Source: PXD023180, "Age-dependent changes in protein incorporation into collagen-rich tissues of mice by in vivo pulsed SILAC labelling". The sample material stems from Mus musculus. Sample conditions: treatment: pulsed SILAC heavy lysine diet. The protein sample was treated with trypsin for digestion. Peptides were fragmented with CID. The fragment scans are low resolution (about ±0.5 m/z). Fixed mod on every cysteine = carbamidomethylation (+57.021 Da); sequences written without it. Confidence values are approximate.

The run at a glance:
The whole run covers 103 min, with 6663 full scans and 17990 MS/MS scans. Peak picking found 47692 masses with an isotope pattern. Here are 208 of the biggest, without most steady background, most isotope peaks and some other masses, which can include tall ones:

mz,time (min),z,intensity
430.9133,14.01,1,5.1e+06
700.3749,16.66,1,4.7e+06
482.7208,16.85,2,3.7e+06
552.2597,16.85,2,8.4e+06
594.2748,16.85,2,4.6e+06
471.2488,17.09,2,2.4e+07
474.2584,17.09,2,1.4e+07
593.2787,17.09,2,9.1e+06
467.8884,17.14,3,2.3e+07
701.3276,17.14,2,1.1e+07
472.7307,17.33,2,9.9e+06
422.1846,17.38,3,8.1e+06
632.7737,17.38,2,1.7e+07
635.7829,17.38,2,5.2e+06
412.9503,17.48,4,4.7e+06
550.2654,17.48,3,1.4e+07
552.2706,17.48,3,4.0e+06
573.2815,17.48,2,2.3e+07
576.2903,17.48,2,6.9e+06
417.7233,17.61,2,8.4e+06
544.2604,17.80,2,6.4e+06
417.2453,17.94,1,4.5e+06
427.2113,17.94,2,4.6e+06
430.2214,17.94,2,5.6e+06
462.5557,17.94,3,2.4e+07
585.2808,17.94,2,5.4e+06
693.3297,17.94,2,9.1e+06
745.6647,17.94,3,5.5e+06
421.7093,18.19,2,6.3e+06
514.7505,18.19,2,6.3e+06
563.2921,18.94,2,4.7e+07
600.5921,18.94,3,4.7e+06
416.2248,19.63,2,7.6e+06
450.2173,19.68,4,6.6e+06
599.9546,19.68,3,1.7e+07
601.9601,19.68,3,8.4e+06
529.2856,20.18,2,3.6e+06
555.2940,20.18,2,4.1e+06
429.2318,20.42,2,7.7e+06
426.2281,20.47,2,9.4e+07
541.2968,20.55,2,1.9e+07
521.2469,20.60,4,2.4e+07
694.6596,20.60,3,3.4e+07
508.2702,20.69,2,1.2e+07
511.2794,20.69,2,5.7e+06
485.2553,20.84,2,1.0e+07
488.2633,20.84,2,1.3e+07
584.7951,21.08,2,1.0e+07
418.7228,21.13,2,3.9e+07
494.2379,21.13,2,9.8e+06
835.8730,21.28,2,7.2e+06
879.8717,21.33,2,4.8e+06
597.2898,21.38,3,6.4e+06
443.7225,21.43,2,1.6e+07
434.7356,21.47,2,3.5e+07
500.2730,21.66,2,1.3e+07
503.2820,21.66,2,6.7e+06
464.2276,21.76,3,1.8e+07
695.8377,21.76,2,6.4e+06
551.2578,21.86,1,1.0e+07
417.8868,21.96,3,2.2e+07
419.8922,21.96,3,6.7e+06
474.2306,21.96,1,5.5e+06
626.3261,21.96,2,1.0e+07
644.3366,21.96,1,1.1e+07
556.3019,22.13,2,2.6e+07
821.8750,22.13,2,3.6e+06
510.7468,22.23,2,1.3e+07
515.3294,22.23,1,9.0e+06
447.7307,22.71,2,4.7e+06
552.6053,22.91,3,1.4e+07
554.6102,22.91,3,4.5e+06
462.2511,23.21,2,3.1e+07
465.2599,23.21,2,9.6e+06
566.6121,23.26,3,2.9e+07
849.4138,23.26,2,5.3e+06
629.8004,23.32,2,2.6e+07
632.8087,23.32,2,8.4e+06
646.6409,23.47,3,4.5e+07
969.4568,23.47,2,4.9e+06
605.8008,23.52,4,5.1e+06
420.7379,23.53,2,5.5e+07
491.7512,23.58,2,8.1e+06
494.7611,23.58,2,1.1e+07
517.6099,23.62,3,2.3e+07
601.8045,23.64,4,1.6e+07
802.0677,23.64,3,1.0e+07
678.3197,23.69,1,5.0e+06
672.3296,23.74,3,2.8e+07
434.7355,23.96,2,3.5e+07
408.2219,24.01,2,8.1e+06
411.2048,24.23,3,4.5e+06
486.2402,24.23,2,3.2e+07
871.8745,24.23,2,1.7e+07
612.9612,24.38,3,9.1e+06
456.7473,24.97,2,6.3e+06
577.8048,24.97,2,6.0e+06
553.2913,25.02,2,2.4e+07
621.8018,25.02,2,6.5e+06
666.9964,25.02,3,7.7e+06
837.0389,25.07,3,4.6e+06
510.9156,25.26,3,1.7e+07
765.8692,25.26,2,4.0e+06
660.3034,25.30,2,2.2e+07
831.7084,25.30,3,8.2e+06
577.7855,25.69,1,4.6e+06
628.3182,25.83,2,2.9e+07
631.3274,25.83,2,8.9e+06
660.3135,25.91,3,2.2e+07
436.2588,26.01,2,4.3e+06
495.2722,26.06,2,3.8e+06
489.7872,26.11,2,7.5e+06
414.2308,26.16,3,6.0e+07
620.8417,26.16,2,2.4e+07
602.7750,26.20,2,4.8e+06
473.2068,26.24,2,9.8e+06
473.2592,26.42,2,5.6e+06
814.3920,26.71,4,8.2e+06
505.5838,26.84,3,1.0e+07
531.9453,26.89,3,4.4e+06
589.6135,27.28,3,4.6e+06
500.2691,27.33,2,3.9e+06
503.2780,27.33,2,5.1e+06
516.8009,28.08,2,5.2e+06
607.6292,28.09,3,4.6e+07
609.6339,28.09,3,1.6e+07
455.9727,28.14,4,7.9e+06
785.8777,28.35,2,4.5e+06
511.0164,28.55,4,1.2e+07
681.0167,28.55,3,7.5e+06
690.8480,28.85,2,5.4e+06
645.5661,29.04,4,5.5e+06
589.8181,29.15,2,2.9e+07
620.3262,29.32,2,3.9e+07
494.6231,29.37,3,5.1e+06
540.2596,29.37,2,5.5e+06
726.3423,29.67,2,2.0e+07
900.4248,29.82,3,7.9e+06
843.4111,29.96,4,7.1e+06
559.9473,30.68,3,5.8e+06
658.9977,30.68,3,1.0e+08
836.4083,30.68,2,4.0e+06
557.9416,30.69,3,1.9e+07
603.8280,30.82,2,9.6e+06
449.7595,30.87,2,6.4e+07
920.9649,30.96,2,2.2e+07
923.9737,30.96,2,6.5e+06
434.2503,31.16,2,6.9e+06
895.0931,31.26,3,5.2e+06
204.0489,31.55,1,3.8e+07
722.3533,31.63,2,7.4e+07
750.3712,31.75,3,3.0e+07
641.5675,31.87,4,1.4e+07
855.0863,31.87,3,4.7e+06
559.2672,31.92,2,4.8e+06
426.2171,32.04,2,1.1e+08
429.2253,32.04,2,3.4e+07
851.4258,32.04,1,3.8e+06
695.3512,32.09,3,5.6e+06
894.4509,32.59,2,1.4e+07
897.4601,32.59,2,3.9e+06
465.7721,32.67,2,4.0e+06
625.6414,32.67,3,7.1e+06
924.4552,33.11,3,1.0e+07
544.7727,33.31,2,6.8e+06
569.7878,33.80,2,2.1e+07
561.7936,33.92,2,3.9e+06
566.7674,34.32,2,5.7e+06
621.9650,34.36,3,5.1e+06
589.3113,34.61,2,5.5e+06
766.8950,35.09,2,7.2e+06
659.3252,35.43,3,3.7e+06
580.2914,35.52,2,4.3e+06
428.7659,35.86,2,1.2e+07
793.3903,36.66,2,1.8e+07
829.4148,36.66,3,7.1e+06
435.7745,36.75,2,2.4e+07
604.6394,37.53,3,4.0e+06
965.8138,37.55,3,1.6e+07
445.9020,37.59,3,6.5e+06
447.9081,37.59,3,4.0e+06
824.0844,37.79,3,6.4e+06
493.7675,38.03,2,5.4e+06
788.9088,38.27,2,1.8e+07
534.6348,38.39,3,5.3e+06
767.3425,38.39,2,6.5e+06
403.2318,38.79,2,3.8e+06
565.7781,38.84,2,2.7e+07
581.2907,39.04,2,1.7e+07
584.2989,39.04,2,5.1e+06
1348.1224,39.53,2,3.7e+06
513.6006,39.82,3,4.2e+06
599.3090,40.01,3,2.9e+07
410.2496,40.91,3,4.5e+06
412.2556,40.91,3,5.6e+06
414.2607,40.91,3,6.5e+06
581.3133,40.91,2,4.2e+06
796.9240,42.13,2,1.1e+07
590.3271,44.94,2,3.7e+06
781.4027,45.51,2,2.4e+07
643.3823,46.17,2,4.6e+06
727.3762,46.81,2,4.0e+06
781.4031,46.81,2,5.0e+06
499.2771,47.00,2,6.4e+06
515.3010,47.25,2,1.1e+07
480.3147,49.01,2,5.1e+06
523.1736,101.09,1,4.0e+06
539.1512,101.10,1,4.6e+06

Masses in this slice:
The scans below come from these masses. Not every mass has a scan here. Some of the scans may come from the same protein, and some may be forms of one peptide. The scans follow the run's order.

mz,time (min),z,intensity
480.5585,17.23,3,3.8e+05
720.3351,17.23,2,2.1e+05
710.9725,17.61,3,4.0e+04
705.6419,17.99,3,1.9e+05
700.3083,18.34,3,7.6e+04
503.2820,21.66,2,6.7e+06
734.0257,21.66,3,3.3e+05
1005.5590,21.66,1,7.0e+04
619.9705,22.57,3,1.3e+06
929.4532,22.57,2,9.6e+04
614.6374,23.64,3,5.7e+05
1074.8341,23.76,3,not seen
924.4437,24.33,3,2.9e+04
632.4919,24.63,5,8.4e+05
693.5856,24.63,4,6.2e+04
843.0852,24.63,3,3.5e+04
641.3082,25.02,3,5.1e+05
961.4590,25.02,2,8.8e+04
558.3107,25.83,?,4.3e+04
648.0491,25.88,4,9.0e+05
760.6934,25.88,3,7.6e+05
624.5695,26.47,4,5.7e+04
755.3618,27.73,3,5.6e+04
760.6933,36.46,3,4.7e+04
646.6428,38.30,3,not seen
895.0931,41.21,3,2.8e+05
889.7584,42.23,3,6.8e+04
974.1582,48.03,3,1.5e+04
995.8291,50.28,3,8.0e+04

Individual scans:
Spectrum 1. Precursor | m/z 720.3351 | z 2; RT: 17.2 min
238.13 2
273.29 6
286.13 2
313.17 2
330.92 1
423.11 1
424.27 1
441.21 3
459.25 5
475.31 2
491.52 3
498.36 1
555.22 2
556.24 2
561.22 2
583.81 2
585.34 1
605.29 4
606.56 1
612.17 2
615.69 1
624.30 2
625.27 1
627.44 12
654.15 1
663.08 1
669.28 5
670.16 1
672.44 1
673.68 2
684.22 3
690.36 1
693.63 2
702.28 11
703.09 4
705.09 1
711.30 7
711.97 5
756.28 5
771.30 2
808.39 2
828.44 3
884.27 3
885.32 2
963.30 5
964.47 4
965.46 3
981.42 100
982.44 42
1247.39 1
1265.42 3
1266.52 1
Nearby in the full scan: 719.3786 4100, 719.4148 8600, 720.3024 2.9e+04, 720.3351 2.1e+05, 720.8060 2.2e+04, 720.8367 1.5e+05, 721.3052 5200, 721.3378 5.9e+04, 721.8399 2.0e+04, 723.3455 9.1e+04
Match: GESGKPGASGHNGER (confidence 99%)
Protein: Collagen alpha-1(III) chain (Col3a1, P08121)
Peak annotations: [(981.42, "y10+"), (982.44, "y10+ M+1"), (627.44, "y13++"), (711.30, "p-H2O++"), (756.28, "y7+"), (459.25, "b5+"), (963.30, "y10-H2O+"), (669.28, "y6+"), (491.52, "y10++"), (441.21, "b5-H2O+"), (1265.42, "b14+"), (884.27, "y9+"), (684.22, "b8+"), (828.44, "b10+"), (612.17, "y5+"), (555.22, "y11++"), (583.81, "y12++"), (313.17, "b4-H2O+"), (885.32, "y9+ M+1"), (670.16, "y6+ M+1"), (1266.52, "b14+ M+1")]

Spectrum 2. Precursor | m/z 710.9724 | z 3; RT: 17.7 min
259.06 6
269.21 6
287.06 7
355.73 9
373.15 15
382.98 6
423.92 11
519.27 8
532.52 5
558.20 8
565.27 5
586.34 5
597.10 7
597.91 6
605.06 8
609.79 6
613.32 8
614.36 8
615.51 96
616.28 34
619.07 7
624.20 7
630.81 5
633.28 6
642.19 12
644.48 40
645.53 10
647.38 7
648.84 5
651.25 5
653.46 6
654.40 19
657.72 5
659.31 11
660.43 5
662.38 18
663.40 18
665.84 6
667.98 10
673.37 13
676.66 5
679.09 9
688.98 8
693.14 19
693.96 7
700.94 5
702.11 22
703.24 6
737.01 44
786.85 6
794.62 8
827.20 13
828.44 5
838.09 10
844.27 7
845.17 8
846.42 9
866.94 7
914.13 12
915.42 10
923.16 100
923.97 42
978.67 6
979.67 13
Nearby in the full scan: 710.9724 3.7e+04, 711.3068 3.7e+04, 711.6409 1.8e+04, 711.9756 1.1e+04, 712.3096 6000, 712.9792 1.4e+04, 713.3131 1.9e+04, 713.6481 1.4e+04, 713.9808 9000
Match: DGNP[+15.9949]GSDGQP[+15.9949]GRDGSP[+15.9949]GGKGDR (confidence 70%)
Protein: Collagen alpha-1(III) chain (Col3a1, P08121), if the peptide is right
Peak annotations: [(923.16, "y19++"), (737.01, "y15++"), (644.48, "y13++"), (702.11, "y7+"), (827.20, "b9-NH3+"), (914.13, "y19-H2O++"), (642.19, "b7-NH3+"), (659.31, "b7+"), (838.09, "y17++"), (846.42, "y9+"), (794.62, "y16++"), (844.27, "b9+"), (287.06, "b3+"), (703.24, "y7+ M+1"), (259.06, "a3+"), (660.43, "b7+ M+1")]

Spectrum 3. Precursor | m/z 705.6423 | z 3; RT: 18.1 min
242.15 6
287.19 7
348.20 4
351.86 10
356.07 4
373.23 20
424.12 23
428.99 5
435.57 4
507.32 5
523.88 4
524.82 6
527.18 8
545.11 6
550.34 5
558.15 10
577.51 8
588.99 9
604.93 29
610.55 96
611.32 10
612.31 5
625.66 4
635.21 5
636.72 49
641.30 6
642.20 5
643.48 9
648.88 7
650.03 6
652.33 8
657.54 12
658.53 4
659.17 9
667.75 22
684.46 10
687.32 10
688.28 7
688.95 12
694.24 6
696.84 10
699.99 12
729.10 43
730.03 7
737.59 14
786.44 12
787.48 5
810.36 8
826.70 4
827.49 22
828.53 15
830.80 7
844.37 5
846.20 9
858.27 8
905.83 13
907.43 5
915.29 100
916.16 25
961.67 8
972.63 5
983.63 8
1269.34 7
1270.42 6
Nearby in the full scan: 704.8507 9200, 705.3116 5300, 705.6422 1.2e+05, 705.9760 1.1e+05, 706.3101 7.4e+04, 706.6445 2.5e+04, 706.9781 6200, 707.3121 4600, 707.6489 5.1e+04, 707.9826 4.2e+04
Match: DGNP[+15.9949]GSDGQPGRDGSP[+15.9949]GGKGDR (confidence 40%)
Protein: Collagen alpha-1(III) chain (Col3a1, P08121), if the peptide is right
Peak annotations: [(915.29, "y19++"), (610.55, "y19+++"), (636.72, "y13++"), (729.10, "y15++"), (373.23, "y11+++"), (786.44, "y16++"), (699.99, "p-H2O+++"), (351.86, "y7++"), (684.46, "y7-H2O+"), (659.17, "b7+"), (846.20, "y9+"), (527.18, "b6-NH3+"), (287.19, "b3+"), (1269.34, "b13+"), (641.30, "b7-H2O+"), (1270.42, "b13+ M+1"), (635.21, "b13++"), (844.37, "b9+")]

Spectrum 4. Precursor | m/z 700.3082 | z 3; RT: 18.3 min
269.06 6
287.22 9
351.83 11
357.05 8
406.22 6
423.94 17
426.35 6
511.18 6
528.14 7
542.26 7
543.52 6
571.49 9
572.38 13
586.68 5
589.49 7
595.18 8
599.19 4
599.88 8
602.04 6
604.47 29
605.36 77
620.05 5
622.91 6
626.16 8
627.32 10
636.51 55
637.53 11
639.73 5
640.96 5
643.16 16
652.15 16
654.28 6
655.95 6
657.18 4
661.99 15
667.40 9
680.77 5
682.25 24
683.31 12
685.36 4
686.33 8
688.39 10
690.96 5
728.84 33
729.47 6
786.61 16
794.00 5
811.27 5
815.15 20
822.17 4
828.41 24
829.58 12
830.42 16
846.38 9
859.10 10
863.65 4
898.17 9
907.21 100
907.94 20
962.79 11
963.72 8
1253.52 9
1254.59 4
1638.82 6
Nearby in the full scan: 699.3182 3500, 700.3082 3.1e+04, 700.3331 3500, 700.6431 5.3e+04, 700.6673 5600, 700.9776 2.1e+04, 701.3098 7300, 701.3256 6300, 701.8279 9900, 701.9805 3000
Match: DGNPGSDGQPGRDGSP[+15.9949]GGKGDR (confidence 65%); or DGNPGSDGQP[+15.9949]GRDGSPGGKGDR (confidence 5%)
Protein: Collagen alpha-1(III) chain (Col3a1, P08121), if the peptide is right
Peak annotations, taking the likeliest candidate: [(907.21, "y19++"), (605.36, "y19+++"), (636.51, "y13++"), (728.84, "y15++"), (682.25, "b8-H2O+"), (828.41, "b9+ or y9-H2O+"), (423.94, "y9++"), (786.61, "y16++"), (643.16, "b7+"), (661.99, "y21+++"), (572.38, "y6-NH3+"), (683.31, "b8-H2O+ M+1"), (962.79, "b21++"), (351.83, "y7++"), (627.32, "b13++ or y13-H2O++"), (1253.52, "b13+"), (846.38, "y9+"), (898.17, "y19-H2O++"), (287.22, "b3+"), (626.16, "b7-NH3+"), (589.49, "y6+"), (528.14, "b6+"), (511.18, "b6-NH3+"), (655.95, "b14++"), (269.06, "b3-H2O+"), (811.27, "b9-NH3+"), (685.36, "y7-NH3+"), (1254.59, "b13+ M+1")]

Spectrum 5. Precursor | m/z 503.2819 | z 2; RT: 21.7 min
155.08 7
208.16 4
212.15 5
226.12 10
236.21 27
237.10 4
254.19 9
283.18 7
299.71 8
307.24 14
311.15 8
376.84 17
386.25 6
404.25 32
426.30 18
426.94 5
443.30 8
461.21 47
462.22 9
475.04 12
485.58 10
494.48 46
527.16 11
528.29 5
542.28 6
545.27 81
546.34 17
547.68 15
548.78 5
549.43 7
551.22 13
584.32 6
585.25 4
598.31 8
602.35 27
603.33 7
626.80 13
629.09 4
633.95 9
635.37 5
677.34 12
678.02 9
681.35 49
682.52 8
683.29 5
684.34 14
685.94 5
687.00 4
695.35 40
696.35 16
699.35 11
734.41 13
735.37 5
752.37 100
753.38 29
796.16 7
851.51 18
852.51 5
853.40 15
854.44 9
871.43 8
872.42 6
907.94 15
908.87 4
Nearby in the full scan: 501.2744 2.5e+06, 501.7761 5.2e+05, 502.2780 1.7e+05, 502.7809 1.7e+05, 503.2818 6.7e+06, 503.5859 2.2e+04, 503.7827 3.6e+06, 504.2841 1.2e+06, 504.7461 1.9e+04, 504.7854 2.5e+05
Match: GPVGPHGPPGK[+6.0201] (confidence 99%)
Protein: Collagen alpha-1(III) chain (Col3a1, P08121)
Peak annotations: [(752.37, "y8+"), (545.27, "b6+"), (681.35, "b8-H2O+"), (461.21, "y5+"), (494.48, "p-H2O++"), (695.35, "y7+"), (404.25, "y4+"), (753.38, "y8+ M+1"), (236.21, "b3-H2O+"), (602.35, "b7+"), (426.30, "y9++"), (851.51, "y9+"), (376.84, "y8++"), (546.34, "b6+ M+1"), (696.35, "y7+ M+1"), (853.40, "b10+"), (307.24, "y3+"), (734.41, "y8-H2O+"), (677.34, "y7-H2O+"), (475.04, "y10++"), (699.35, "b8+"), (226.12, "a3+"), (462.22, "y5+ M+1"), (854.44, "b10+ M+1"), (254.19, "b3+"), (311.15, "b4+"), (443.30, "y5-H2O+"), (598.31, "y6+"), (682.52, "b8-H2O+ M+1"), (299.71, "y6++"), (603.33, "b7+ M+1"), (155.08, "b2+"), (283.18, "a4+"), (386.25, "y4-H2O+"), (584.32, "b7-H2O+"), (852.51, "y9+ M+1")]

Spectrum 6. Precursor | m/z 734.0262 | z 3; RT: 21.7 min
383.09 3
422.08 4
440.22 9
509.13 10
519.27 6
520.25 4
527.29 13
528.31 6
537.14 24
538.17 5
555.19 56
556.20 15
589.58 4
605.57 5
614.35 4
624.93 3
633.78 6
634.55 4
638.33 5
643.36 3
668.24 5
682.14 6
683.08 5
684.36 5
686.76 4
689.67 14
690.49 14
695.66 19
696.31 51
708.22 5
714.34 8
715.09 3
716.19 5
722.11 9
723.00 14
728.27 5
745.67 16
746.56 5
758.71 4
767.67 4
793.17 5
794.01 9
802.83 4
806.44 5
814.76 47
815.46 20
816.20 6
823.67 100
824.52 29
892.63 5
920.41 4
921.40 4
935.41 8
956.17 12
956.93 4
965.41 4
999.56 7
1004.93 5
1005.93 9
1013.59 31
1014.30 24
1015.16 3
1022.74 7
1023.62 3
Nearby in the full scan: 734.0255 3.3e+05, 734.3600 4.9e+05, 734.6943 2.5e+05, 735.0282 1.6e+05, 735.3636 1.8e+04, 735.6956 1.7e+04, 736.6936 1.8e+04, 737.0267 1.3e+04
Match: DGTSGHP[+15.9949]GPIGPP[+15.9949]GPRGNRGER (confidence 35%)
Protein: Collagen alpha-1(III) chain (Col3a1, P08121), if the peptide is right
Peak annotations: [(823.67, "y16++"), (555.19, "b6+"), (1013.59, "b21++"), (537.14, "b6-H2O+"), (556.20, "b6+ M+1"), (689.67, "y13++ or y21-H2O+++"), (527.29, "a6+"), (935.41, "b10+"), (538.17, "b6-H2O+ M+1"), (668.24, "b7+")]

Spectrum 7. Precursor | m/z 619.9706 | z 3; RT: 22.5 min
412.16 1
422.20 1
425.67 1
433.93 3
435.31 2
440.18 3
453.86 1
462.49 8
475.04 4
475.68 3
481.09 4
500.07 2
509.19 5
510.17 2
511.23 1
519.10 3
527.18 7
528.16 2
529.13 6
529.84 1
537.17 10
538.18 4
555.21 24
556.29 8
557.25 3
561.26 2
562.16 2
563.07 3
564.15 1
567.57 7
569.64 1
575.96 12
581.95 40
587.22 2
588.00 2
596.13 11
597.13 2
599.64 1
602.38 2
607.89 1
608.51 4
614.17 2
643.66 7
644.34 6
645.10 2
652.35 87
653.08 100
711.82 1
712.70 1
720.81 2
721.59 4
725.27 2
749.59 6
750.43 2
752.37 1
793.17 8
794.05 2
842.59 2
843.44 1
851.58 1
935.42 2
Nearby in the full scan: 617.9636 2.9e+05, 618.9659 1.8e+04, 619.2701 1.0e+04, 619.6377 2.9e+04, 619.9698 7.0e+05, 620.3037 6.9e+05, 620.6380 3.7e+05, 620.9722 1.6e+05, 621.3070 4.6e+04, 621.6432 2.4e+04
Match: DGTSGHP[+15.9949]GPIGPP[+15.9949]GPRGNR (confidence 70%)
Protein: Collagen alpha-1(III) chain (Col3a1, P08121), if the peptide is right
Peak annotations: [(652.35, "y13++"), (581.95, "y18+++"), (555.21, "b6+"), (575.96, "y18-H2O+++ or y18-NH3+++"), (596.13, "y12++"), (537.17, "b6-H2O+"), (556.29, "b6+ M+1"), (462.49, "y9++"), (749.59, "y15++"), (538.18, "b6-H2O+ M+1"), (842.59, "b18++")]

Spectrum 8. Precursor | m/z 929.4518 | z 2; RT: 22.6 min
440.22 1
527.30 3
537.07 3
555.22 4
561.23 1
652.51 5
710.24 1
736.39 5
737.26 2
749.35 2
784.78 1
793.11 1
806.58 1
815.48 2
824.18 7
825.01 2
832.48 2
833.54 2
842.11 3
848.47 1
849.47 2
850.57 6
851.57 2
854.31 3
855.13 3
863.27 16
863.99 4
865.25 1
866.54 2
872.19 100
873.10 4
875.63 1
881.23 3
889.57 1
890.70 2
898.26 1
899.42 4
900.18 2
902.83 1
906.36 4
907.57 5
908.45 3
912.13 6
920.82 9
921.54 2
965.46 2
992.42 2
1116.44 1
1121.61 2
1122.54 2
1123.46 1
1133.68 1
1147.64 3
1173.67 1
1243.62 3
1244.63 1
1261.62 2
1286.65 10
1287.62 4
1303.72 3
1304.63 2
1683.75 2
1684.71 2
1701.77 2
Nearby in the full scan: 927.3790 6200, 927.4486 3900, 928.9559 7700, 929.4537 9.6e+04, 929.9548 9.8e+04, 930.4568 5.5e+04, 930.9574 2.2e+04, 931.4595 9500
Match: DGTSGHP[+15.9949]GPIGPP[+15.9949]GPRGNR (confidence 25%); or DGTSGHP[+15.9949]GPIGP[+15.9949]PGPRGNR (confidence 5%); or DGTSGHP[+15.9949]GPIGPPGP[+15.9949]RGNR (confidence 5%)
Protein: Collagen alpha-1(III) chain (Col3a1, P08121), if the peptide is right
Peak annotations, taking the likeliest candidate: [(872.19, "y18++"), (863.27, "y18-H2O++"), (1286.65, "y13-NH3+"), (652.51, "y13++"), (555.22, "b6+"), (906.36, "y9-NH3+"), (1287.62, "y13-NH3+ M+1"), (537.07, "b6-H2O+"), (1303.72, "y13+"), (527.30, "a6+"), (849.47, "y8-NH3+"), (1304.63, "y13+ M+1")]

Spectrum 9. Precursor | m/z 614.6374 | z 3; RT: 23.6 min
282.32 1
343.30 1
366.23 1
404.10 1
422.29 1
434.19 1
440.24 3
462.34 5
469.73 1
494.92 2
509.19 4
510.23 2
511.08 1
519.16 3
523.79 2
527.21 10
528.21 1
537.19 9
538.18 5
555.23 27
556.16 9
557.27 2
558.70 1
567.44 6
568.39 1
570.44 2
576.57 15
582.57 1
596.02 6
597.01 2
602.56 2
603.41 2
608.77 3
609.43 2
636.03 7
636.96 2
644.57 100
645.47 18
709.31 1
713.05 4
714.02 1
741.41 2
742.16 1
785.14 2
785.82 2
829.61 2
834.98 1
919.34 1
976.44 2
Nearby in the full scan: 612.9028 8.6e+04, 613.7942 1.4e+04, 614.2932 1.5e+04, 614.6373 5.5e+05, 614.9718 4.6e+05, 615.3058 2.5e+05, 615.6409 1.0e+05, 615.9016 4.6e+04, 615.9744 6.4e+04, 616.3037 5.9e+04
Match: DGTSGHPGPIGPP[+15.9949]GPRGNR (confidence 65%); or DGTSGHPGPIGP[+15.9949]PGPRGNR (confidence 5%)
Protein: Collagen alpha-1(III) chain (Col3a1, P08121), if the peptide is right
Peak annotations, taking the likeliest candidate: [(644.57, "y13++"), (555.23, "b6+"), (576.57, "y18+++"), (527.21, "a6+"), (556.16, "b6+ M+1"), (537.19, "b6-H2O+ or b12++"), (596.02, "y12++"), (567.44, "y11++"), (462.34, "y9++"), (713.05, "y14++"), (608.77, "p-H2O+++"), (976.44, "b11+"), (523.79, "y16+++")]

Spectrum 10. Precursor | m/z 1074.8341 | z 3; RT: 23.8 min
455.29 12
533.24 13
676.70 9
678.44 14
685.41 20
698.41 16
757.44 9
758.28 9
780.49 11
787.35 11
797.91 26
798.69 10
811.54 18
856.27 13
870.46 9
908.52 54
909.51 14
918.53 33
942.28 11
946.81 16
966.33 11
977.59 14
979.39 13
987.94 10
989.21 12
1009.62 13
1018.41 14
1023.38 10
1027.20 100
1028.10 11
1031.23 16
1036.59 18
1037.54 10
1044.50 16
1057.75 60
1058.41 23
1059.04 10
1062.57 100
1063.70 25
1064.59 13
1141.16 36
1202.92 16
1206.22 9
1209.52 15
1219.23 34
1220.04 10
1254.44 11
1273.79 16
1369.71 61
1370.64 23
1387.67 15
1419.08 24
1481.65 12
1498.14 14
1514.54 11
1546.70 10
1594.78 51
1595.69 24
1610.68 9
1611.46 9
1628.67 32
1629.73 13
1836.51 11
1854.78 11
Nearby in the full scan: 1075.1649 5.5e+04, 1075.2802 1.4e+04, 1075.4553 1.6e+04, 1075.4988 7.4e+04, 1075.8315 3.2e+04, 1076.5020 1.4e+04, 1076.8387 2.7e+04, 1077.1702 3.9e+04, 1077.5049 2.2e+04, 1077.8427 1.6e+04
Match: DGSP[+15.9949]GGKGDRGENGSP[+15.9949]GAPGAP[+15.9949]GHPGPP[+15.9949]GPVGPSGK (confidence 40%)
Protein: Collagen alpha-1(III) chain (Col3a1, P08121), if the peptide is right
Peak annotations: [(1062.57, "y12+"), (1369.71, "y15+"), (908.52, "y10+"), (1594.78, "y18+"), (918.53, "y21++"), (1628.67, "b18+"), (797.91, "y18++"), (1063.70, "y12+ M+1"), (1595.69, "y18+ M+1"), (1370.64, "y15+ M+1"), (685.41, "y15++ or b15-H2O++"), (1036.59, "y35+++"), (811.54, "y9+"), (1044.50, "y12-H2O+"), (698.41, "y8+"), (1387.67, "b15+"), (909.51, "y10+ M+1"), (1629.73, "b18+ M+1"), (787.35, "b9+"), (1610.68, "b18-H2O+")]

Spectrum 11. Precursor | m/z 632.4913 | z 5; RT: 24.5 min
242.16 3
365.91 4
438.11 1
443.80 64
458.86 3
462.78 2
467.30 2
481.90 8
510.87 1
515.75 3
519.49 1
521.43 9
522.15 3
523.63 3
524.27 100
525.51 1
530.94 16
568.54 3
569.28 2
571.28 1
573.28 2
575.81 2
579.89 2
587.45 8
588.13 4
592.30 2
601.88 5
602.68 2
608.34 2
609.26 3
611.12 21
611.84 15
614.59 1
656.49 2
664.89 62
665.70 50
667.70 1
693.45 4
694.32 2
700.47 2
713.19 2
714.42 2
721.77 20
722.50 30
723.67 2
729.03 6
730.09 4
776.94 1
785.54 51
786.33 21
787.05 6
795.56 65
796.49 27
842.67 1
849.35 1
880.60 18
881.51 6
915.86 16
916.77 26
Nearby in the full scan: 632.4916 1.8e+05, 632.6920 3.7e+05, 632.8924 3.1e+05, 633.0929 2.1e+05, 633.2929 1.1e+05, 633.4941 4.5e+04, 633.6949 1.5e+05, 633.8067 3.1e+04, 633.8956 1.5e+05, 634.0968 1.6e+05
Match: GGP[+15.9949]GERGEHGPP[+15.9949]GPAGFP[+15.9949]GAP[+15.9949]GQNGEP[+15.9949]GAKGER (confidence 35%)
Protein: Collagen alpha-1(III) chain (Col3a1, P08121), if the peptide is right
Peak annotations: [(524.27, "b11++ or y16+++"), (795.56, "b17++"), (664.89, "y13++"), (785.54, "y16++"), (611.12, "b20+++"), (721.77, "b16++"), (880.60, "b19++"), (915.86, "b20++ or y28+++"), (530.94, "b17+++"), (587.45, "b19+++"), (729.03, "y15++"), (693.45, "b15++"), (365.91, "y7++"), (458.86, "y9++"), (608.34, "y12++"), (579.89, "y11++")]

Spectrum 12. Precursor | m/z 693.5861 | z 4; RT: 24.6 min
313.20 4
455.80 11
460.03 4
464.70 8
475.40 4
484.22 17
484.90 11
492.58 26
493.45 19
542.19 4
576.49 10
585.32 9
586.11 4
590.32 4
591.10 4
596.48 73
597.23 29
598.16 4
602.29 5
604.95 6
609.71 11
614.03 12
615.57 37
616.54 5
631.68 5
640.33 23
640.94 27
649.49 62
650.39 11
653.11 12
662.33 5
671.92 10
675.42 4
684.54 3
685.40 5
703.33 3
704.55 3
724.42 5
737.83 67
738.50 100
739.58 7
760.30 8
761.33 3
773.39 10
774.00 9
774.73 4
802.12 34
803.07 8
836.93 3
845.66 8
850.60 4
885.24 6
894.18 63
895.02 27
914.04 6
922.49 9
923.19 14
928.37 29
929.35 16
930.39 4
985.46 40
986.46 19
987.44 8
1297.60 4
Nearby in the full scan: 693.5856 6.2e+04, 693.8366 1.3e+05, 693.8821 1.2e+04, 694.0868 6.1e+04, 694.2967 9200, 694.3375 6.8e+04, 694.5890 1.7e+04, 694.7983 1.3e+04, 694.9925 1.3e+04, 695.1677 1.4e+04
Match: SGDRGETGPAGPSGAP[+15.9949]GPAGARGAP[+15.9949]GPQGPR (confidence 30%)
Protein: Collagen alpha-1(III) chain (Col3a1, P08121), if the peptide is right
Peak annotations: [(596.48, "y20+++"), (737.83, "y16++"), (894.18, "y20++"), (649.49, "b15++"), (985.46, "b11+"), (615.57, "y21+++"), (802.12, "y18++"), (928.37, "b10+"), (492.58, "y16+++"), (640.33, "b15-H2O++"), (986.46, "b11+ M+1"), (929.35, "b10+ M+1"), (653.11, "y14++"), (614.03, "b14++"), (773.39, "y17++"), (585.32, "b13++ or b6-NH3+"), (922.49, "y21++"), (845.66, "y19++"), (760.30, "b8+"), (464.70, "b10++"), (602.29, "b6+"), (685.40, "b7-H2O+"), (724.42, "y7+"), (1297.60, "b15+"), (703.33, "b7+"), (761.33, "b8+ M+1")]

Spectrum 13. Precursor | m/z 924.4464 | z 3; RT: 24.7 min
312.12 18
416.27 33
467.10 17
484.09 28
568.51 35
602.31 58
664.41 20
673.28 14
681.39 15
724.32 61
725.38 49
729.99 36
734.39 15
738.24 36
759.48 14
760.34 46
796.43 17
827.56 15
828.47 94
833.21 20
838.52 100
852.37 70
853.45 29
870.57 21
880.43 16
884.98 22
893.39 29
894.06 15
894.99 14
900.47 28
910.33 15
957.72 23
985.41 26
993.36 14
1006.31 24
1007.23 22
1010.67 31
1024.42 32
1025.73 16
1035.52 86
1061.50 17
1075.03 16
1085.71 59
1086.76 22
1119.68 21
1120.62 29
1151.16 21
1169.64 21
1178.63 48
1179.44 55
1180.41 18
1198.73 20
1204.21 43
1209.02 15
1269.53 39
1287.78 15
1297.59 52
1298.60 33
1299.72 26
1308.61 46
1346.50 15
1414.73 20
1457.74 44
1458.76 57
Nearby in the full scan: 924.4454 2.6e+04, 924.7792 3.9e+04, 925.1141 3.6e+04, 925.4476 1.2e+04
Match: SGDRGETGPAGPSGAP[+15.9949]GPAGARGAP[+15.9949]GPQGPR (confidence 30%)
Protein: Collagen alpha-1(III) chain (Col3a1, P08121), if the peptide is right
Peak annotations: [(852.37, "y9+"), (724.32, "y7+"), (1085.71, "y25++"), (602.31, "b6+"), (1297.59, "b15+"), (1178.63, "y27++"), (760.34, "b8+"), (738.24, "y16++"), (416.27, "b4+"), (1298.60, "b15+ M+1"), (1024.42, "b24++"), (853.45, "y9+ M+1"), (900.47, "a10+"), (985.41, "b11+"), (884.98, "y20-H2O++"), (1119.68, "y12-NH3+"), (1169.64, "b13+ or y27-H2O++"), (312.12, "y3-NH3+"), (1061.50, "y11-H2O+"), (910.33, "b10-H2O+"), (734.39, "b17++"), (681.39, "y15++"), (894.06, "y20++")]

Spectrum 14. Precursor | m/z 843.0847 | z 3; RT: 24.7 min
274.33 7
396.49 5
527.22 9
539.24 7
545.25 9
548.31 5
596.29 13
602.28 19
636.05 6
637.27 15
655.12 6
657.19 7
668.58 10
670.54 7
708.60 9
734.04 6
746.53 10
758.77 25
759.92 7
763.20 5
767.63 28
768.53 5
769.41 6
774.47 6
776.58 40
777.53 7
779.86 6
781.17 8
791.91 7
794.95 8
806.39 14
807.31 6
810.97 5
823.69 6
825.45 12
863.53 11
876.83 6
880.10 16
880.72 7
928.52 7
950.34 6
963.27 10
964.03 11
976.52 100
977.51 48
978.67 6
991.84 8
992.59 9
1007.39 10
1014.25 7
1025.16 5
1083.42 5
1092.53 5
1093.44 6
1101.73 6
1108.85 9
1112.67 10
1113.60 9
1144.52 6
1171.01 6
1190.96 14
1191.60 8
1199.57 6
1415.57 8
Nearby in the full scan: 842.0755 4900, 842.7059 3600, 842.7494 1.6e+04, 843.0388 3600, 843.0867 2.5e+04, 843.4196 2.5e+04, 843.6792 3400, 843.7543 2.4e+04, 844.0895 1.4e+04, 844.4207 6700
Match: GPVGPHGPP[+15.9949]GKDGTSGHP[+15.9949]GPIGPPGP[+15.9949]R (confidence 35%); or GPVGPHGP[+15.9949]PGKDGTSGHP[+15.9949]GPIGPP[+15.9949]GPR (confidence 35%)
Protein: Collagen alpha-1(III) chain (Col3a1, P08121), if the peptide is right
Peak annotations, taking the likeliest candidate: [(976.52, "y10+"), (977.51, "y10+ M+1"), (776.58, "b17++"), (767.63, "b17-H2O++"), (758.77, "y24+++"), (602.28, "b7+"), (806.39, "y8+"), (596.29, "y6+"), (863.53, "y9+"), (963.27, "y20++"), (1112.67, "b12+"), (527.22, "b6-H2O+"), (545.25, "b6+"), (1113.60, "y11+"), (708.60, "y15++"), (1108.85, "y23++"), (1415.57, "y15+"), (539.24, "y5+"), (807.31, "y8+ M+1"), (636.05, "b14++")]

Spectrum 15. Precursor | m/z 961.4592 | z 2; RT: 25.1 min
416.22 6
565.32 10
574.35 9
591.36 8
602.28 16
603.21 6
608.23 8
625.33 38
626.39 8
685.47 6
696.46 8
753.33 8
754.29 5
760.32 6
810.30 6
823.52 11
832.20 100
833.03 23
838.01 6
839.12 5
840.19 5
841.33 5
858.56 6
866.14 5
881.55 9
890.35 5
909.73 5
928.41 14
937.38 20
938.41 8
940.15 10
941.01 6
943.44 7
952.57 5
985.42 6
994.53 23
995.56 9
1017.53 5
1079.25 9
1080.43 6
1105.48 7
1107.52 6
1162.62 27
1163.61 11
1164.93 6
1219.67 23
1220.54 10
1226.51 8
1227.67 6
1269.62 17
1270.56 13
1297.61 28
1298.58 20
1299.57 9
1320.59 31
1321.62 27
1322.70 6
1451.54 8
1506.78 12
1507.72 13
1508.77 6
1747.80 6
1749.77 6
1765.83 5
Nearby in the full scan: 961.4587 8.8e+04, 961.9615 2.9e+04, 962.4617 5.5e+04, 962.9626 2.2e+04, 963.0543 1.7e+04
Match: SGDRGETGPAGPSGAPGPAGAR (confidence 99%)
Protein: Collagen alpha-1(III) chain (Col3a1, P08121)
Peak annotations: [(832.20, "y19++"), (625.33, "y7+"), (1320.59, "y16+"), (1297.61, "b15+"), (1321.62, "y16+ M+1"), (1162.62, "y14+"), (1219.67, "y15+"), (994.53, "y12+"), (937.38, "y11+"), (1298.58, "b15+ M+1"), (1269.62, "a15+"), (602.28, "b6+"), (928.41, "b10+"), (1507.72, "y18+ M+1"), (1506.78, "y18+"), (1163.61, "y14+ M+1"), (1220.54, "y15+ M+1"), (995.56, "y12+ M+1"), (574.35, "a6+"), (696.46, "y8+"), (626.39, "y7+ M+1"), (1451.54, "b17+"), (938.41, "y11+ M+1"), (753.33, "y9+"), (1226.51, "b14+"), (416.22, "b4+"), (985.42, "b11+"), (603.21, "b6+ M+1"), (1227.67, "b14+ M+1"), (760.32, "b8+"), (1747.80, "b21+"), (952.57, "p-H2O++")]

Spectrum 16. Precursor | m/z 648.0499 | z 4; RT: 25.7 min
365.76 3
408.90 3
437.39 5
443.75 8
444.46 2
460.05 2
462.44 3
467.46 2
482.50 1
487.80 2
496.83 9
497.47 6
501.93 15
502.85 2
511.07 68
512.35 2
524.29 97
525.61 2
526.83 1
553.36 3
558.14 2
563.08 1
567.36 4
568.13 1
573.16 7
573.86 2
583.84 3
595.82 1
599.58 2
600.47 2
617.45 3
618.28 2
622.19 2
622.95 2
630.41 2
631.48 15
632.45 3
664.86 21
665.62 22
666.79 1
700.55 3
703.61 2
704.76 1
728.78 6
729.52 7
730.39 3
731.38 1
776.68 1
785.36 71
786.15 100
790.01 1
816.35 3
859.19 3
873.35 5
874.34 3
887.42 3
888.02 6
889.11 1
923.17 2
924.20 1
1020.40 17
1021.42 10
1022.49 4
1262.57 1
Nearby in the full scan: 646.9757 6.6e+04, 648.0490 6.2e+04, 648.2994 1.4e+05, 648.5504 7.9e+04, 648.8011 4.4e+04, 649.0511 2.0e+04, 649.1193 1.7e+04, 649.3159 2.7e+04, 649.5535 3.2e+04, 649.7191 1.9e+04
Match: GEHGPP[+15.9949]GPAGFP[+15.9949]GAP[+15.9949]GQNGEP[+15.9949]GAKGER (confidence 35%)
Protein: Collagen alpha-1(III) chain (Col3a1, P08121), if the peptide is right
Peak annotations: [(524.29, "y16+++"), (785.36, "y16++"), (511.07, "b11++"), (664.86, "y13++"), (1020.40, "b11+"), (631.48, "b14++"), (501.93, "b11-H2O++"), (1021.42, "b11+ M+1"), (443.75, "y13+++"), (728.78, "y15++"), (873.35, "b10+"), (437.39, "b10++"), (700.55, "y14++"), (365.76, "y7++"), (617.45, "y6+"), (887.42, "y18++"), (816.35, "b9+"), (408.90, "b9++"), (874.34, "b10+ M+1"), (923.17, "y19++")]

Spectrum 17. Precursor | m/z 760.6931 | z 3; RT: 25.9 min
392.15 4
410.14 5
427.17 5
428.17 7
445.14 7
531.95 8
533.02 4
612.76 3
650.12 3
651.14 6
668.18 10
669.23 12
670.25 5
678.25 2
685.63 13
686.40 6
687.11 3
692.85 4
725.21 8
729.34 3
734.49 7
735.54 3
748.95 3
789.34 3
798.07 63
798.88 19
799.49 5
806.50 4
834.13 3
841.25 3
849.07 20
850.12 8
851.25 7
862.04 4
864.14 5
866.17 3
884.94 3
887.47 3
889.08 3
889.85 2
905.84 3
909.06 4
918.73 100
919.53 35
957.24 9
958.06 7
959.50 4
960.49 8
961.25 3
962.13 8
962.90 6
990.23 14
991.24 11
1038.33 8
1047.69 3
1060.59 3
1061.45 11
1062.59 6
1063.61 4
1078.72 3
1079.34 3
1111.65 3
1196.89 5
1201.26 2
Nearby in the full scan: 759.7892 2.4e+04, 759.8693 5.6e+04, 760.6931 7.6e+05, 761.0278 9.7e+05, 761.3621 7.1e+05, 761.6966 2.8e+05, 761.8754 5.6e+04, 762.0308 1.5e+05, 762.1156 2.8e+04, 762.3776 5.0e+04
Match: GENGSP[+15.9949]GAPGAP[+15.9949]GHPGPP[+15.9949]GPVGPSGK (confidence 35%); or GENGSP[+15.9949]GAPGAPGHP[+15.9949]GPP[+15.9949]GPVGPSGK (confidence 15%); or GENGSP[+15.9949]GAPGAP[+15.9949]GHP[+15.9949]GPPGPVGPSGK (confidence 10%)
Protein: Collagen alpha-1(III) chain (Col3a1, P08121), if the peptide is right
Peak annotations, taking the likeliest candidate: [(918.73, "y21++ or b21++"), (798.07, "y18++"), (990.23, "y23++"), (685.63, "y15++"), (669.23, "b8-NH3+"), (668.18, "b8-H2O+"), (962.13, "y22++"), (670.25, "b8-NH3+ M+1"), (862.04, "y20++"), (1047.69, "y24++")]

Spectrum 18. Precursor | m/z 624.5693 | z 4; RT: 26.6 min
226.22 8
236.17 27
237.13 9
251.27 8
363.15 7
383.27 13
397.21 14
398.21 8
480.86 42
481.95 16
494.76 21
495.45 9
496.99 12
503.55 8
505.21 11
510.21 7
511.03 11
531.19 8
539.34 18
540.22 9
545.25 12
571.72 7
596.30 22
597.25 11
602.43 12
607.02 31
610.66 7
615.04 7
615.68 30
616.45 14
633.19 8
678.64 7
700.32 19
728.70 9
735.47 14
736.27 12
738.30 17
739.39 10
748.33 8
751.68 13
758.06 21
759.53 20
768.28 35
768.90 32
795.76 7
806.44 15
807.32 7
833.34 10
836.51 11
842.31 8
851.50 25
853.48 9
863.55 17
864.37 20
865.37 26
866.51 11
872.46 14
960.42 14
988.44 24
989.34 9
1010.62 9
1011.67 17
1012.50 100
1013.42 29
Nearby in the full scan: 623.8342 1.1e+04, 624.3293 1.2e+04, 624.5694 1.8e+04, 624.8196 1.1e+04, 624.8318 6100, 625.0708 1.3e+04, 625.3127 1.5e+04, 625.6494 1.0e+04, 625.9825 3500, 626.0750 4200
Match: no confident match

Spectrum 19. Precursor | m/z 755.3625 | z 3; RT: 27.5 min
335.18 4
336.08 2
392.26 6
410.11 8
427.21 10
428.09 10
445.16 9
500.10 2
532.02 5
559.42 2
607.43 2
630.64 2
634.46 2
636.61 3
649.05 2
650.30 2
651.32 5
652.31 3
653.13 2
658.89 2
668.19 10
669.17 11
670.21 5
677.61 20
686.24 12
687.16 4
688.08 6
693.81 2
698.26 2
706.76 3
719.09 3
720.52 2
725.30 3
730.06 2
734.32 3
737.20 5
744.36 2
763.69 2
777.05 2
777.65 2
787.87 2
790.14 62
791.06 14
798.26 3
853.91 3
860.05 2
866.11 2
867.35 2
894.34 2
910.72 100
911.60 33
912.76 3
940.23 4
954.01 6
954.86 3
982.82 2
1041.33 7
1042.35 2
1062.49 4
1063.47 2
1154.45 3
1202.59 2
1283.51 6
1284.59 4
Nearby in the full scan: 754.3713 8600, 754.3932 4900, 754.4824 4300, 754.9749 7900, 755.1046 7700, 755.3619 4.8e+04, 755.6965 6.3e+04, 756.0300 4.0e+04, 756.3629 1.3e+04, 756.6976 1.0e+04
Match: GENGSP[+15.9949]GAPGAPGHPGPP[+15.9949]GPVGPSGK (confidence 20%); or GENGSP[+15.9949]GAPGAPGHP[+15.9949]GPPGPVGPSGK (confidence 15%)
Protein: Collagen alpha-1(III) chain (Col3a1, P08121), if the peptide is right
Peak annotations, taking the likeliest candidate: [(910.72, "y21++ or b21++"), (790.14, "y18++"), (677.61, "y15++"), (686.24, "b8+"), (669.17, "b8-NH3+"), (668.19, "b8-H2O+ or y15-H2O++"), (427.21, "y5-H2O+ or b5-H2O+"), (445.16, "y5+ or b5+"), (954.01, "y22++"), (670.21, "b8-NH3+ M+1"), (687.16, "b8+ M+1"), (1062.49, "y12+"), (853.91, "y20++"), (650.30, "b15++"), (1202.59, "b14+"), (894.34, "b11-NH3+"), (698.26, "y8+"), (1063.47, "y12+ M+1")]

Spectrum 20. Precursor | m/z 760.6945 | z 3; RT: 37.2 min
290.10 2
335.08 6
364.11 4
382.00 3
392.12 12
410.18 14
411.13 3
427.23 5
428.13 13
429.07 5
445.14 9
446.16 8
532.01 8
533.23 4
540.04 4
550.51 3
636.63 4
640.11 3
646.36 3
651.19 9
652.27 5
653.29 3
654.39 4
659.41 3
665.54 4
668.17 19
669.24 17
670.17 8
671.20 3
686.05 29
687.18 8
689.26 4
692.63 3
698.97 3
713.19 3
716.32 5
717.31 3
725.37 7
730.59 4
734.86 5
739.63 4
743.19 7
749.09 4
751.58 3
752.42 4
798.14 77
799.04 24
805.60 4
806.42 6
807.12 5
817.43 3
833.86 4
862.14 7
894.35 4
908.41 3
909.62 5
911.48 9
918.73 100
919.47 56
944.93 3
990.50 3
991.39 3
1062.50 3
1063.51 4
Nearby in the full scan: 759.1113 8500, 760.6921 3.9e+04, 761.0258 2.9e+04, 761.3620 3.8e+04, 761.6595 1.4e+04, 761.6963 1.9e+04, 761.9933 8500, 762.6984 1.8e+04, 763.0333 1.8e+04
Match: unknown

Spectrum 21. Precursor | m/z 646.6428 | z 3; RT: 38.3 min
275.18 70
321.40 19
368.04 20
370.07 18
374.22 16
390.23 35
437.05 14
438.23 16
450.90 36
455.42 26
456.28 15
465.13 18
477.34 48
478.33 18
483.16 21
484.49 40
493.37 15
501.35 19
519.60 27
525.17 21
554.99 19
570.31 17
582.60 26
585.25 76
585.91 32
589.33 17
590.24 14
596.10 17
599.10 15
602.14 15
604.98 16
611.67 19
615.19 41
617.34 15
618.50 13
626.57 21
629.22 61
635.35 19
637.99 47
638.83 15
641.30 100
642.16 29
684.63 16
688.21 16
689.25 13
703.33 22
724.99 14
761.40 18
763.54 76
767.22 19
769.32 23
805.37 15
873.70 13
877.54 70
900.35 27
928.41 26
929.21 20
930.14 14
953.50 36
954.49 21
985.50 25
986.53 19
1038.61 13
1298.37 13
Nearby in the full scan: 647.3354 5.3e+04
Match: SGDRGETGPAGPSGAP[+15.9949]GPAGAR (confidence 35%)
Protein: Collagen alpha-1(III) chain (Col3a1, P08121), if the peptide is right
Peak annotations: [(641.30, "y7+"), (585.25, "b13++"), (477.34, "y11++"), (953.50, "y11+"), (642.16, "y7+ M+1"), (928.41, "b10+"), (985.50, "b11+"), (769.32, "y9+"), (703.33, "b7+"), (954.49, "y11+ M+1"), (929.21, "b10+ M+1"), (321.40, "y7++"), (986.53, "b11+ M+1"), (604.98, "b14-H2O++"), (374.22, "y4+"), (602.14, "b6+"), (493.37, "b11++")]

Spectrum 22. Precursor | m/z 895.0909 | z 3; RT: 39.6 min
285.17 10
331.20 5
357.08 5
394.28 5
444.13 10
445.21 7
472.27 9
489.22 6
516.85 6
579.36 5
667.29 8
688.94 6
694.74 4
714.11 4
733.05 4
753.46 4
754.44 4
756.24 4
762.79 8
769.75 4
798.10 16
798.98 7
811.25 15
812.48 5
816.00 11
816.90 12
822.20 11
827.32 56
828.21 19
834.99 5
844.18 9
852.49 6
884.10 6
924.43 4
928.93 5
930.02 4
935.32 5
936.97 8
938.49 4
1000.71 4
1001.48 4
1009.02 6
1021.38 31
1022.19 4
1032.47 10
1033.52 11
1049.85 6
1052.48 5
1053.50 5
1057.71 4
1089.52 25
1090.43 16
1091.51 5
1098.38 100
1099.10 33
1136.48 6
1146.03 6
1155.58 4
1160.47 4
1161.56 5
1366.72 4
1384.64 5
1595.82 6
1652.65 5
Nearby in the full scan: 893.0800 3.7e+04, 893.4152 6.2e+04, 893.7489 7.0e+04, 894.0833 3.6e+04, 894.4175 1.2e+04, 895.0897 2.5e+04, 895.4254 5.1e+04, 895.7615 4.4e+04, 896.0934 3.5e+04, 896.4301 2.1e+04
Match: none found

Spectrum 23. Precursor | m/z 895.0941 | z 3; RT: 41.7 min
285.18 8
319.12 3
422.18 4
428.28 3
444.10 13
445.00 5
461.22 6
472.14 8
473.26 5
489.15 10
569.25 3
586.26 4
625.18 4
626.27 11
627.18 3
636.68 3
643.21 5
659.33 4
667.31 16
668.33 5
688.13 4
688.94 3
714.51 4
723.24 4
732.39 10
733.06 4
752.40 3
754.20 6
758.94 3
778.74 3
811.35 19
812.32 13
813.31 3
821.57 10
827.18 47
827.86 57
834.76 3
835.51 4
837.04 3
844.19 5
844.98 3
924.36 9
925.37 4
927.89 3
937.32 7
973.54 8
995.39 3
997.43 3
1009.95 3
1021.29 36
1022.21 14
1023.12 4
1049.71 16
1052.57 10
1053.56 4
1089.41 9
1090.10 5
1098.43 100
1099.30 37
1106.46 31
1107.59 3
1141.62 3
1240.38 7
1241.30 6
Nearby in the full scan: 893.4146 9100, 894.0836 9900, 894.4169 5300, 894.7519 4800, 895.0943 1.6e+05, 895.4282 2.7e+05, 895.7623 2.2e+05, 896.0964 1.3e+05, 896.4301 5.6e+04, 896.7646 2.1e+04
Match: GFP[+15.9949]GNPGPP[+15.9949]GSP[+15.9949]GAAGHQGAIGSP[+15.9949]GPAGPR (confidence 50%); or GFPGNP[+15.9949]GPP[+15.9949]GSP[+15.9949]GAAGHQGAIGSP[+15.9949]GPAGPR (confidence 10%)
Protein: Collagen alpha-1(III) chain (Col3a1, P08121), if the peptide is right
Peak annotations, taking the likeliest candidate: [(1098.43, "y25++"), (827.18, "y28+++"), (1021.29, "y23++"), (811.35, "y9+"), (1049.71, "y24++"), (667.31, "y7+"), (626.27, "b7-NH3+"), (1052.57, "y12+"), (732.39, "y25+++"), (489.15, "b5+"), (924.36, "y10+"), (1089.41, "y25-NH3++ or y25-H2O++"), (472.14, "b5-NH3+"), (668.33, "y7+ M+1"), (643.21, "b7+"), (925.37, "y10+ M+1"), (1053.56, "y12+ M+1"), (659.33, "y14++"), (586.26, "b6+"), (625.18, "b7-H2O+"), (758.94, "y17++"), (752.40, "b17++"), (997.43, "b11+"), (627.18, "b7-NH3+ M+1"), (569.25, "b6-NH3+"), (995.39, "y11+")]

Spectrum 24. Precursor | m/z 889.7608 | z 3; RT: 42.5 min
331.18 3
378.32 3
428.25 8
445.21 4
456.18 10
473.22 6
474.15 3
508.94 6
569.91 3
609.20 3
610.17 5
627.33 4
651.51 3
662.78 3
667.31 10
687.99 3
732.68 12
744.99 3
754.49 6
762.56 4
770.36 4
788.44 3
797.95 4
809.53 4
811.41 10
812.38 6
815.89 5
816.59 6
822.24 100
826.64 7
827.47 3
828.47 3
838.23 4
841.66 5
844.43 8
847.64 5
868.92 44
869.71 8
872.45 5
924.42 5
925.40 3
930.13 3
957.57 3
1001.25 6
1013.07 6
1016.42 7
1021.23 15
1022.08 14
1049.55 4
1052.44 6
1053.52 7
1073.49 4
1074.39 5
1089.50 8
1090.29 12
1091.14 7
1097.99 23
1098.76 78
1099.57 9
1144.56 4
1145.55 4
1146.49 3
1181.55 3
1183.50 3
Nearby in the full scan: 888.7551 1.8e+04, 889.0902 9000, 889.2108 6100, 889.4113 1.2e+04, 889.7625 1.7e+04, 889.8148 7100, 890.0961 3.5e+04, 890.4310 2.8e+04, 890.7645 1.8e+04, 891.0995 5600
Match: GFPGNPGPP[+15.9949]GSP[+15.9949]GAAGHQGAIGSP[+15.9949]GPAGPR (confidence 30%)
Protein: Collagen alpha-1(III) chain (Col3a1, P08121), if the peptide is right
Peak annotations: [(1097.99, "y25++"), (1021.23, "y23++"), (732.68, "y25+++"), (456.18, "b5-NH3+"), (811.41, "y9+"), (667.31, "y7+"), (1089.50, "y25-NH3++ or y25-H2O++"), (754.49, "y8+"), (473.22, "b5+"), (812.38, "y9+ M+1"), (872.45, "b20++"), (924.42, "y10+"), (1049.55, "y24++"), (627.33, "b7+"), (925.40, "y10+ M+1"), (474.15, "b5+ M+1"), (687.99, "y15++"), (957.57, "b22++")]

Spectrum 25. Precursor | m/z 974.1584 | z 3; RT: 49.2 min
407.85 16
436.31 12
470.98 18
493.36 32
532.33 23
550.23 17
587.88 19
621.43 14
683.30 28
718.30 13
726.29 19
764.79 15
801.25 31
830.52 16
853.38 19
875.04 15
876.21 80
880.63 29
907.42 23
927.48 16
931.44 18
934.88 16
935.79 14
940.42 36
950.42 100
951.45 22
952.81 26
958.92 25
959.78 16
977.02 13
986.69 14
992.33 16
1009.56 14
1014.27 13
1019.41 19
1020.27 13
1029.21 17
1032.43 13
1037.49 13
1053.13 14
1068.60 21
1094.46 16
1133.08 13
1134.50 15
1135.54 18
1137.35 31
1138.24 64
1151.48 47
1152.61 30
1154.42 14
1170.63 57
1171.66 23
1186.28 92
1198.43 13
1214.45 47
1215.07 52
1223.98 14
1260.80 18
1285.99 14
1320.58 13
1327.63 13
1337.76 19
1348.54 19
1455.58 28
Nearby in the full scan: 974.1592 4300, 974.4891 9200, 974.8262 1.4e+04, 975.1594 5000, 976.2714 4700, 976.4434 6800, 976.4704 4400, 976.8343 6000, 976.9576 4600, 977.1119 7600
Match: GPAGPIGPP[+15.9949]GPAGQP[+15.9949]GDKGEGGSPGLP[+15.9949]GIAGPR (confidence 60%); or GPAGPIGPPGP[+15.9949]AGQP[+15.9949]GDKGEGGSPGLP[+15.9949]GIAGPR (confidence 5%)
Protein: Collagen alpha-1(III) chain (Col3a1, P08121), if the peptide is right
Peak annotations, taking the likeliest candidate: [(950.42, "y10+"), (1186.28, "y26++"), (876.21, "y19++"), (1170.63, "b14+"), (1215.07, "y27++"), (1151.48, "y13+"), (940.42, "y20++"), (493.36, "b12++ or b6+"), (1137.35, "y25++"), (1152.61, "y13+ M+1"), (1455.58, "b17+"), (683.30, "y7+"), (1171.66, "b14+ M+1"), (951.45, "y10+ M+1"), (853.38, "y9+"), (550.23, "b7+"), (1094.46, "y12+"), (1134.50, "y13-NH3+"), (1037.49, "y11+"), (977.02, "b23-H2O++"), (1320.58, "y15-NH3+")]

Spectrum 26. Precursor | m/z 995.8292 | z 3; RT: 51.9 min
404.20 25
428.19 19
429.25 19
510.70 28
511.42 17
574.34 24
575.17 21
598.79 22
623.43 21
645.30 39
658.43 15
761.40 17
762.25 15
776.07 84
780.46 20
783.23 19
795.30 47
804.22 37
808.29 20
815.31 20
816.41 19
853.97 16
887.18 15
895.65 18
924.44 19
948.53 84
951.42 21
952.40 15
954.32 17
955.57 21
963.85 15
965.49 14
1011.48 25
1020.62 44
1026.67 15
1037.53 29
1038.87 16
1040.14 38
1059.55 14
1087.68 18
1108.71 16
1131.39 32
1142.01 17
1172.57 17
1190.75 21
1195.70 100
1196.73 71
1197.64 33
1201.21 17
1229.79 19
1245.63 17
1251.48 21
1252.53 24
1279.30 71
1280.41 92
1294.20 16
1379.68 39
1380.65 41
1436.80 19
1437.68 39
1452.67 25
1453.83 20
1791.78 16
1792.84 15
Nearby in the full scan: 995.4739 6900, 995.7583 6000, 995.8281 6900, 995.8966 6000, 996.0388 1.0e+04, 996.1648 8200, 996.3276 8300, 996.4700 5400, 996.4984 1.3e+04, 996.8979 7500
Match: GDAGQP[+15.9949]GEKGPP[+15.9949]GAQGPP[+15.9949]GSP[+15.9949]GPLGIAGLTGAR (confidence 30%)
Protein: Collagen alpha-1(III) chain (Col3a1, P08121), if the peptide is right
Peak annotations: [(1195.70, "y13+"), (1279.30, "y28++"), (1196.73, "y13+ M+1"), (1020.62, "b23-H2O++"), (1380.65, "b15+ M+1"), (1379.68, "b15+"), (645.30, "y7+"), (804.22, "y18++"), (1037.53, "y23++"), (404.20, "y4+"), (1452.67, "y16+"), (574.34, "y6+"), (1251.48, "b14+"), (1453.83, "y16+ M+1"), (429.25, "b5+")]

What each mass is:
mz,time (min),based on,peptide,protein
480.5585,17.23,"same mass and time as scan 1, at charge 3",GESGKPGASGHNGER,Col3a1
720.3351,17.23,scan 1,GESGKPGASGHNGER,Col3a1
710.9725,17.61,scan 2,DGNP[+15.9949]GSDGQP[+15.9949]GRDGSP[+15.9949]GGKGDR (uncertain),"Col3a1, if the peptide is right"
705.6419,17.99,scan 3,DGNP[+15.9949]GSDGQPGRDGSP[+15.9949]GGKGDR (only a guess),"Col3a1, if the peptide is right"
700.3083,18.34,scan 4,DGNPGSDGQPGRDGSP[+15.9949]GGKGDR (uncertain),"Col3a1, if the peptide is right"
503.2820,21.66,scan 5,GPVGPHGPPGK[+6.0201],Col3a1
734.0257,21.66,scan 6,DGTSGHP[+15.9949]GPIGPP[+15.9949]GPRGNRGER (only a guess),"Col3a1, if the peptide is right"
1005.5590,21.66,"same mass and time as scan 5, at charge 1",GPVGPHGPPGK[+6.0201],Col3a1
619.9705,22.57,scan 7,DGTSGHP[+15.9949]GPIGPP[+15.9949]GPRGNR (uncertain),"Col3a1, if the peptide is right"
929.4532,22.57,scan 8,DGTSGHP[+15.9949]GPIGPP[+15.9949]GPRGNR (only a guess),"Col3a1, if the peptide is right"
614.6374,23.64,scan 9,DGTSGHPGPIGPP[+15.9949]GPRGNR (uncertain),"Col3a1, if the peptide is right"
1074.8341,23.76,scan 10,DGSP[+15.9949]GGKGDRGENGSP[+15.9949]GAPGAP[+15.9949]GHPGPP[+15.9949]GPVGPSGK (only a guess),"Col3a1, if the peptide is right"
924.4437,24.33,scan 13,SGDRGETGPAGPSGAP[+15.9949]GPAGARGAP[+15.9949]GPQGPR (only a guess),"Col3a1, if the peptide is right"
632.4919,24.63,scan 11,GGP[+15.9949]GERGEHGPP[+15.9949]GPAGFP[+15.9949]GAP[+15.9949]GQNGEP[+15.9949]GAKGER (only a guess),"Col3a1, if the peptide is right"
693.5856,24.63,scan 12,SGDRGETGPAGPSGAP[+15.9949]GPAGARGAP[+15.9949]GPQGPR (only a guess),"Col3a1, if the peptide is right"
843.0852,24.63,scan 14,GPVGPHGPP[+15.9949]GKDGTSGHP[+15.9949]GPIGPPGP[+15.9949]R (only a guess),"Col3a1, if the peptide is right"
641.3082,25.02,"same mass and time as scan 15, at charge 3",SGDRGETGPAGPSGAPGPAGAR,Col3a1
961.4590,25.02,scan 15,SGDRGETGPAGPSGAPGPAGAR,Col3a1
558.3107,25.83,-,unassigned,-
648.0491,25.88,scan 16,GEHGPP[+15.9949]GPAGFP[+15.9949]GAP[+15.9949]GQNGEP[+15.9949]GAKGER (only a guess),"Col3a1, if the peptide is right"
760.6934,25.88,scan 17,GENGSP[+15.9949]GAPGAP[+15.9949]GHPGPP[+15.9949]GPVGPSGK (only a guess),"Col3a1, if the peptide is right"
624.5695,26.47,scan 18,unassigned,-
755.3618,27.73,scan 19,GENGSP[+15.9949]GAPGAPGHPGPP[+15.9949]GPVGPSGK (only a guess),"Col3a1, if the peptide is right"
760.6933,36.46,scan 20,unassigned,-
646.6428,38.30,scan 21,SGDRGETGPAGPSGAP[+15.9949]GPAGAR (only a guess),"Col3a1, if the peptide is right"
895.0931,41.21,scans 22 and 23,GFP[+15.9949]GNPGPP[+15.9949]GSP[+15.9949]GAAGHQGAIGSP[+15.9949]GPAGPR (uncertain),"Col3a1, if the peptide is right"
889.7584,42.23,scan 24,GFPGNPGPP[+15.9949]GSP[+15.9949]GAAGHQGAIGSP[+15.9949]GPAGPR (only a guess),"Col3a1, if the peptide is right"
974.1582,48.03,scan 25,GPAGPIGPP[+15.9949]GPAGQP[+15.9949]GDKGEGGSPGLP[+15.9949]GIAGPR (uncertain),"Col3a1, if the peptide is right"
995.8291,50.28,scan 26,GDAGQP[+15.9949]GEKGPP[+15.9949]GAQGPP[+15.9949]GSP[+15.9949]GPLGIAGLTGAR (only a guess),"Col3a1, if the peptide is right"

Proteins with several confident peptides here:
- Scans 1, 5 and 15: 3 peptides of Collagen alpha-1(III) chain (Col3a1, P08121). These scans cover residues 977-991, 1060-1081 and 1139-1149 of its 1464 residues. Scans 2, 3, 4, 6, 7, 8, 9, 10, 11, 12, 13, 14, 16, 17, 19, 21, 23, 24, 25 and 26 may belong here too.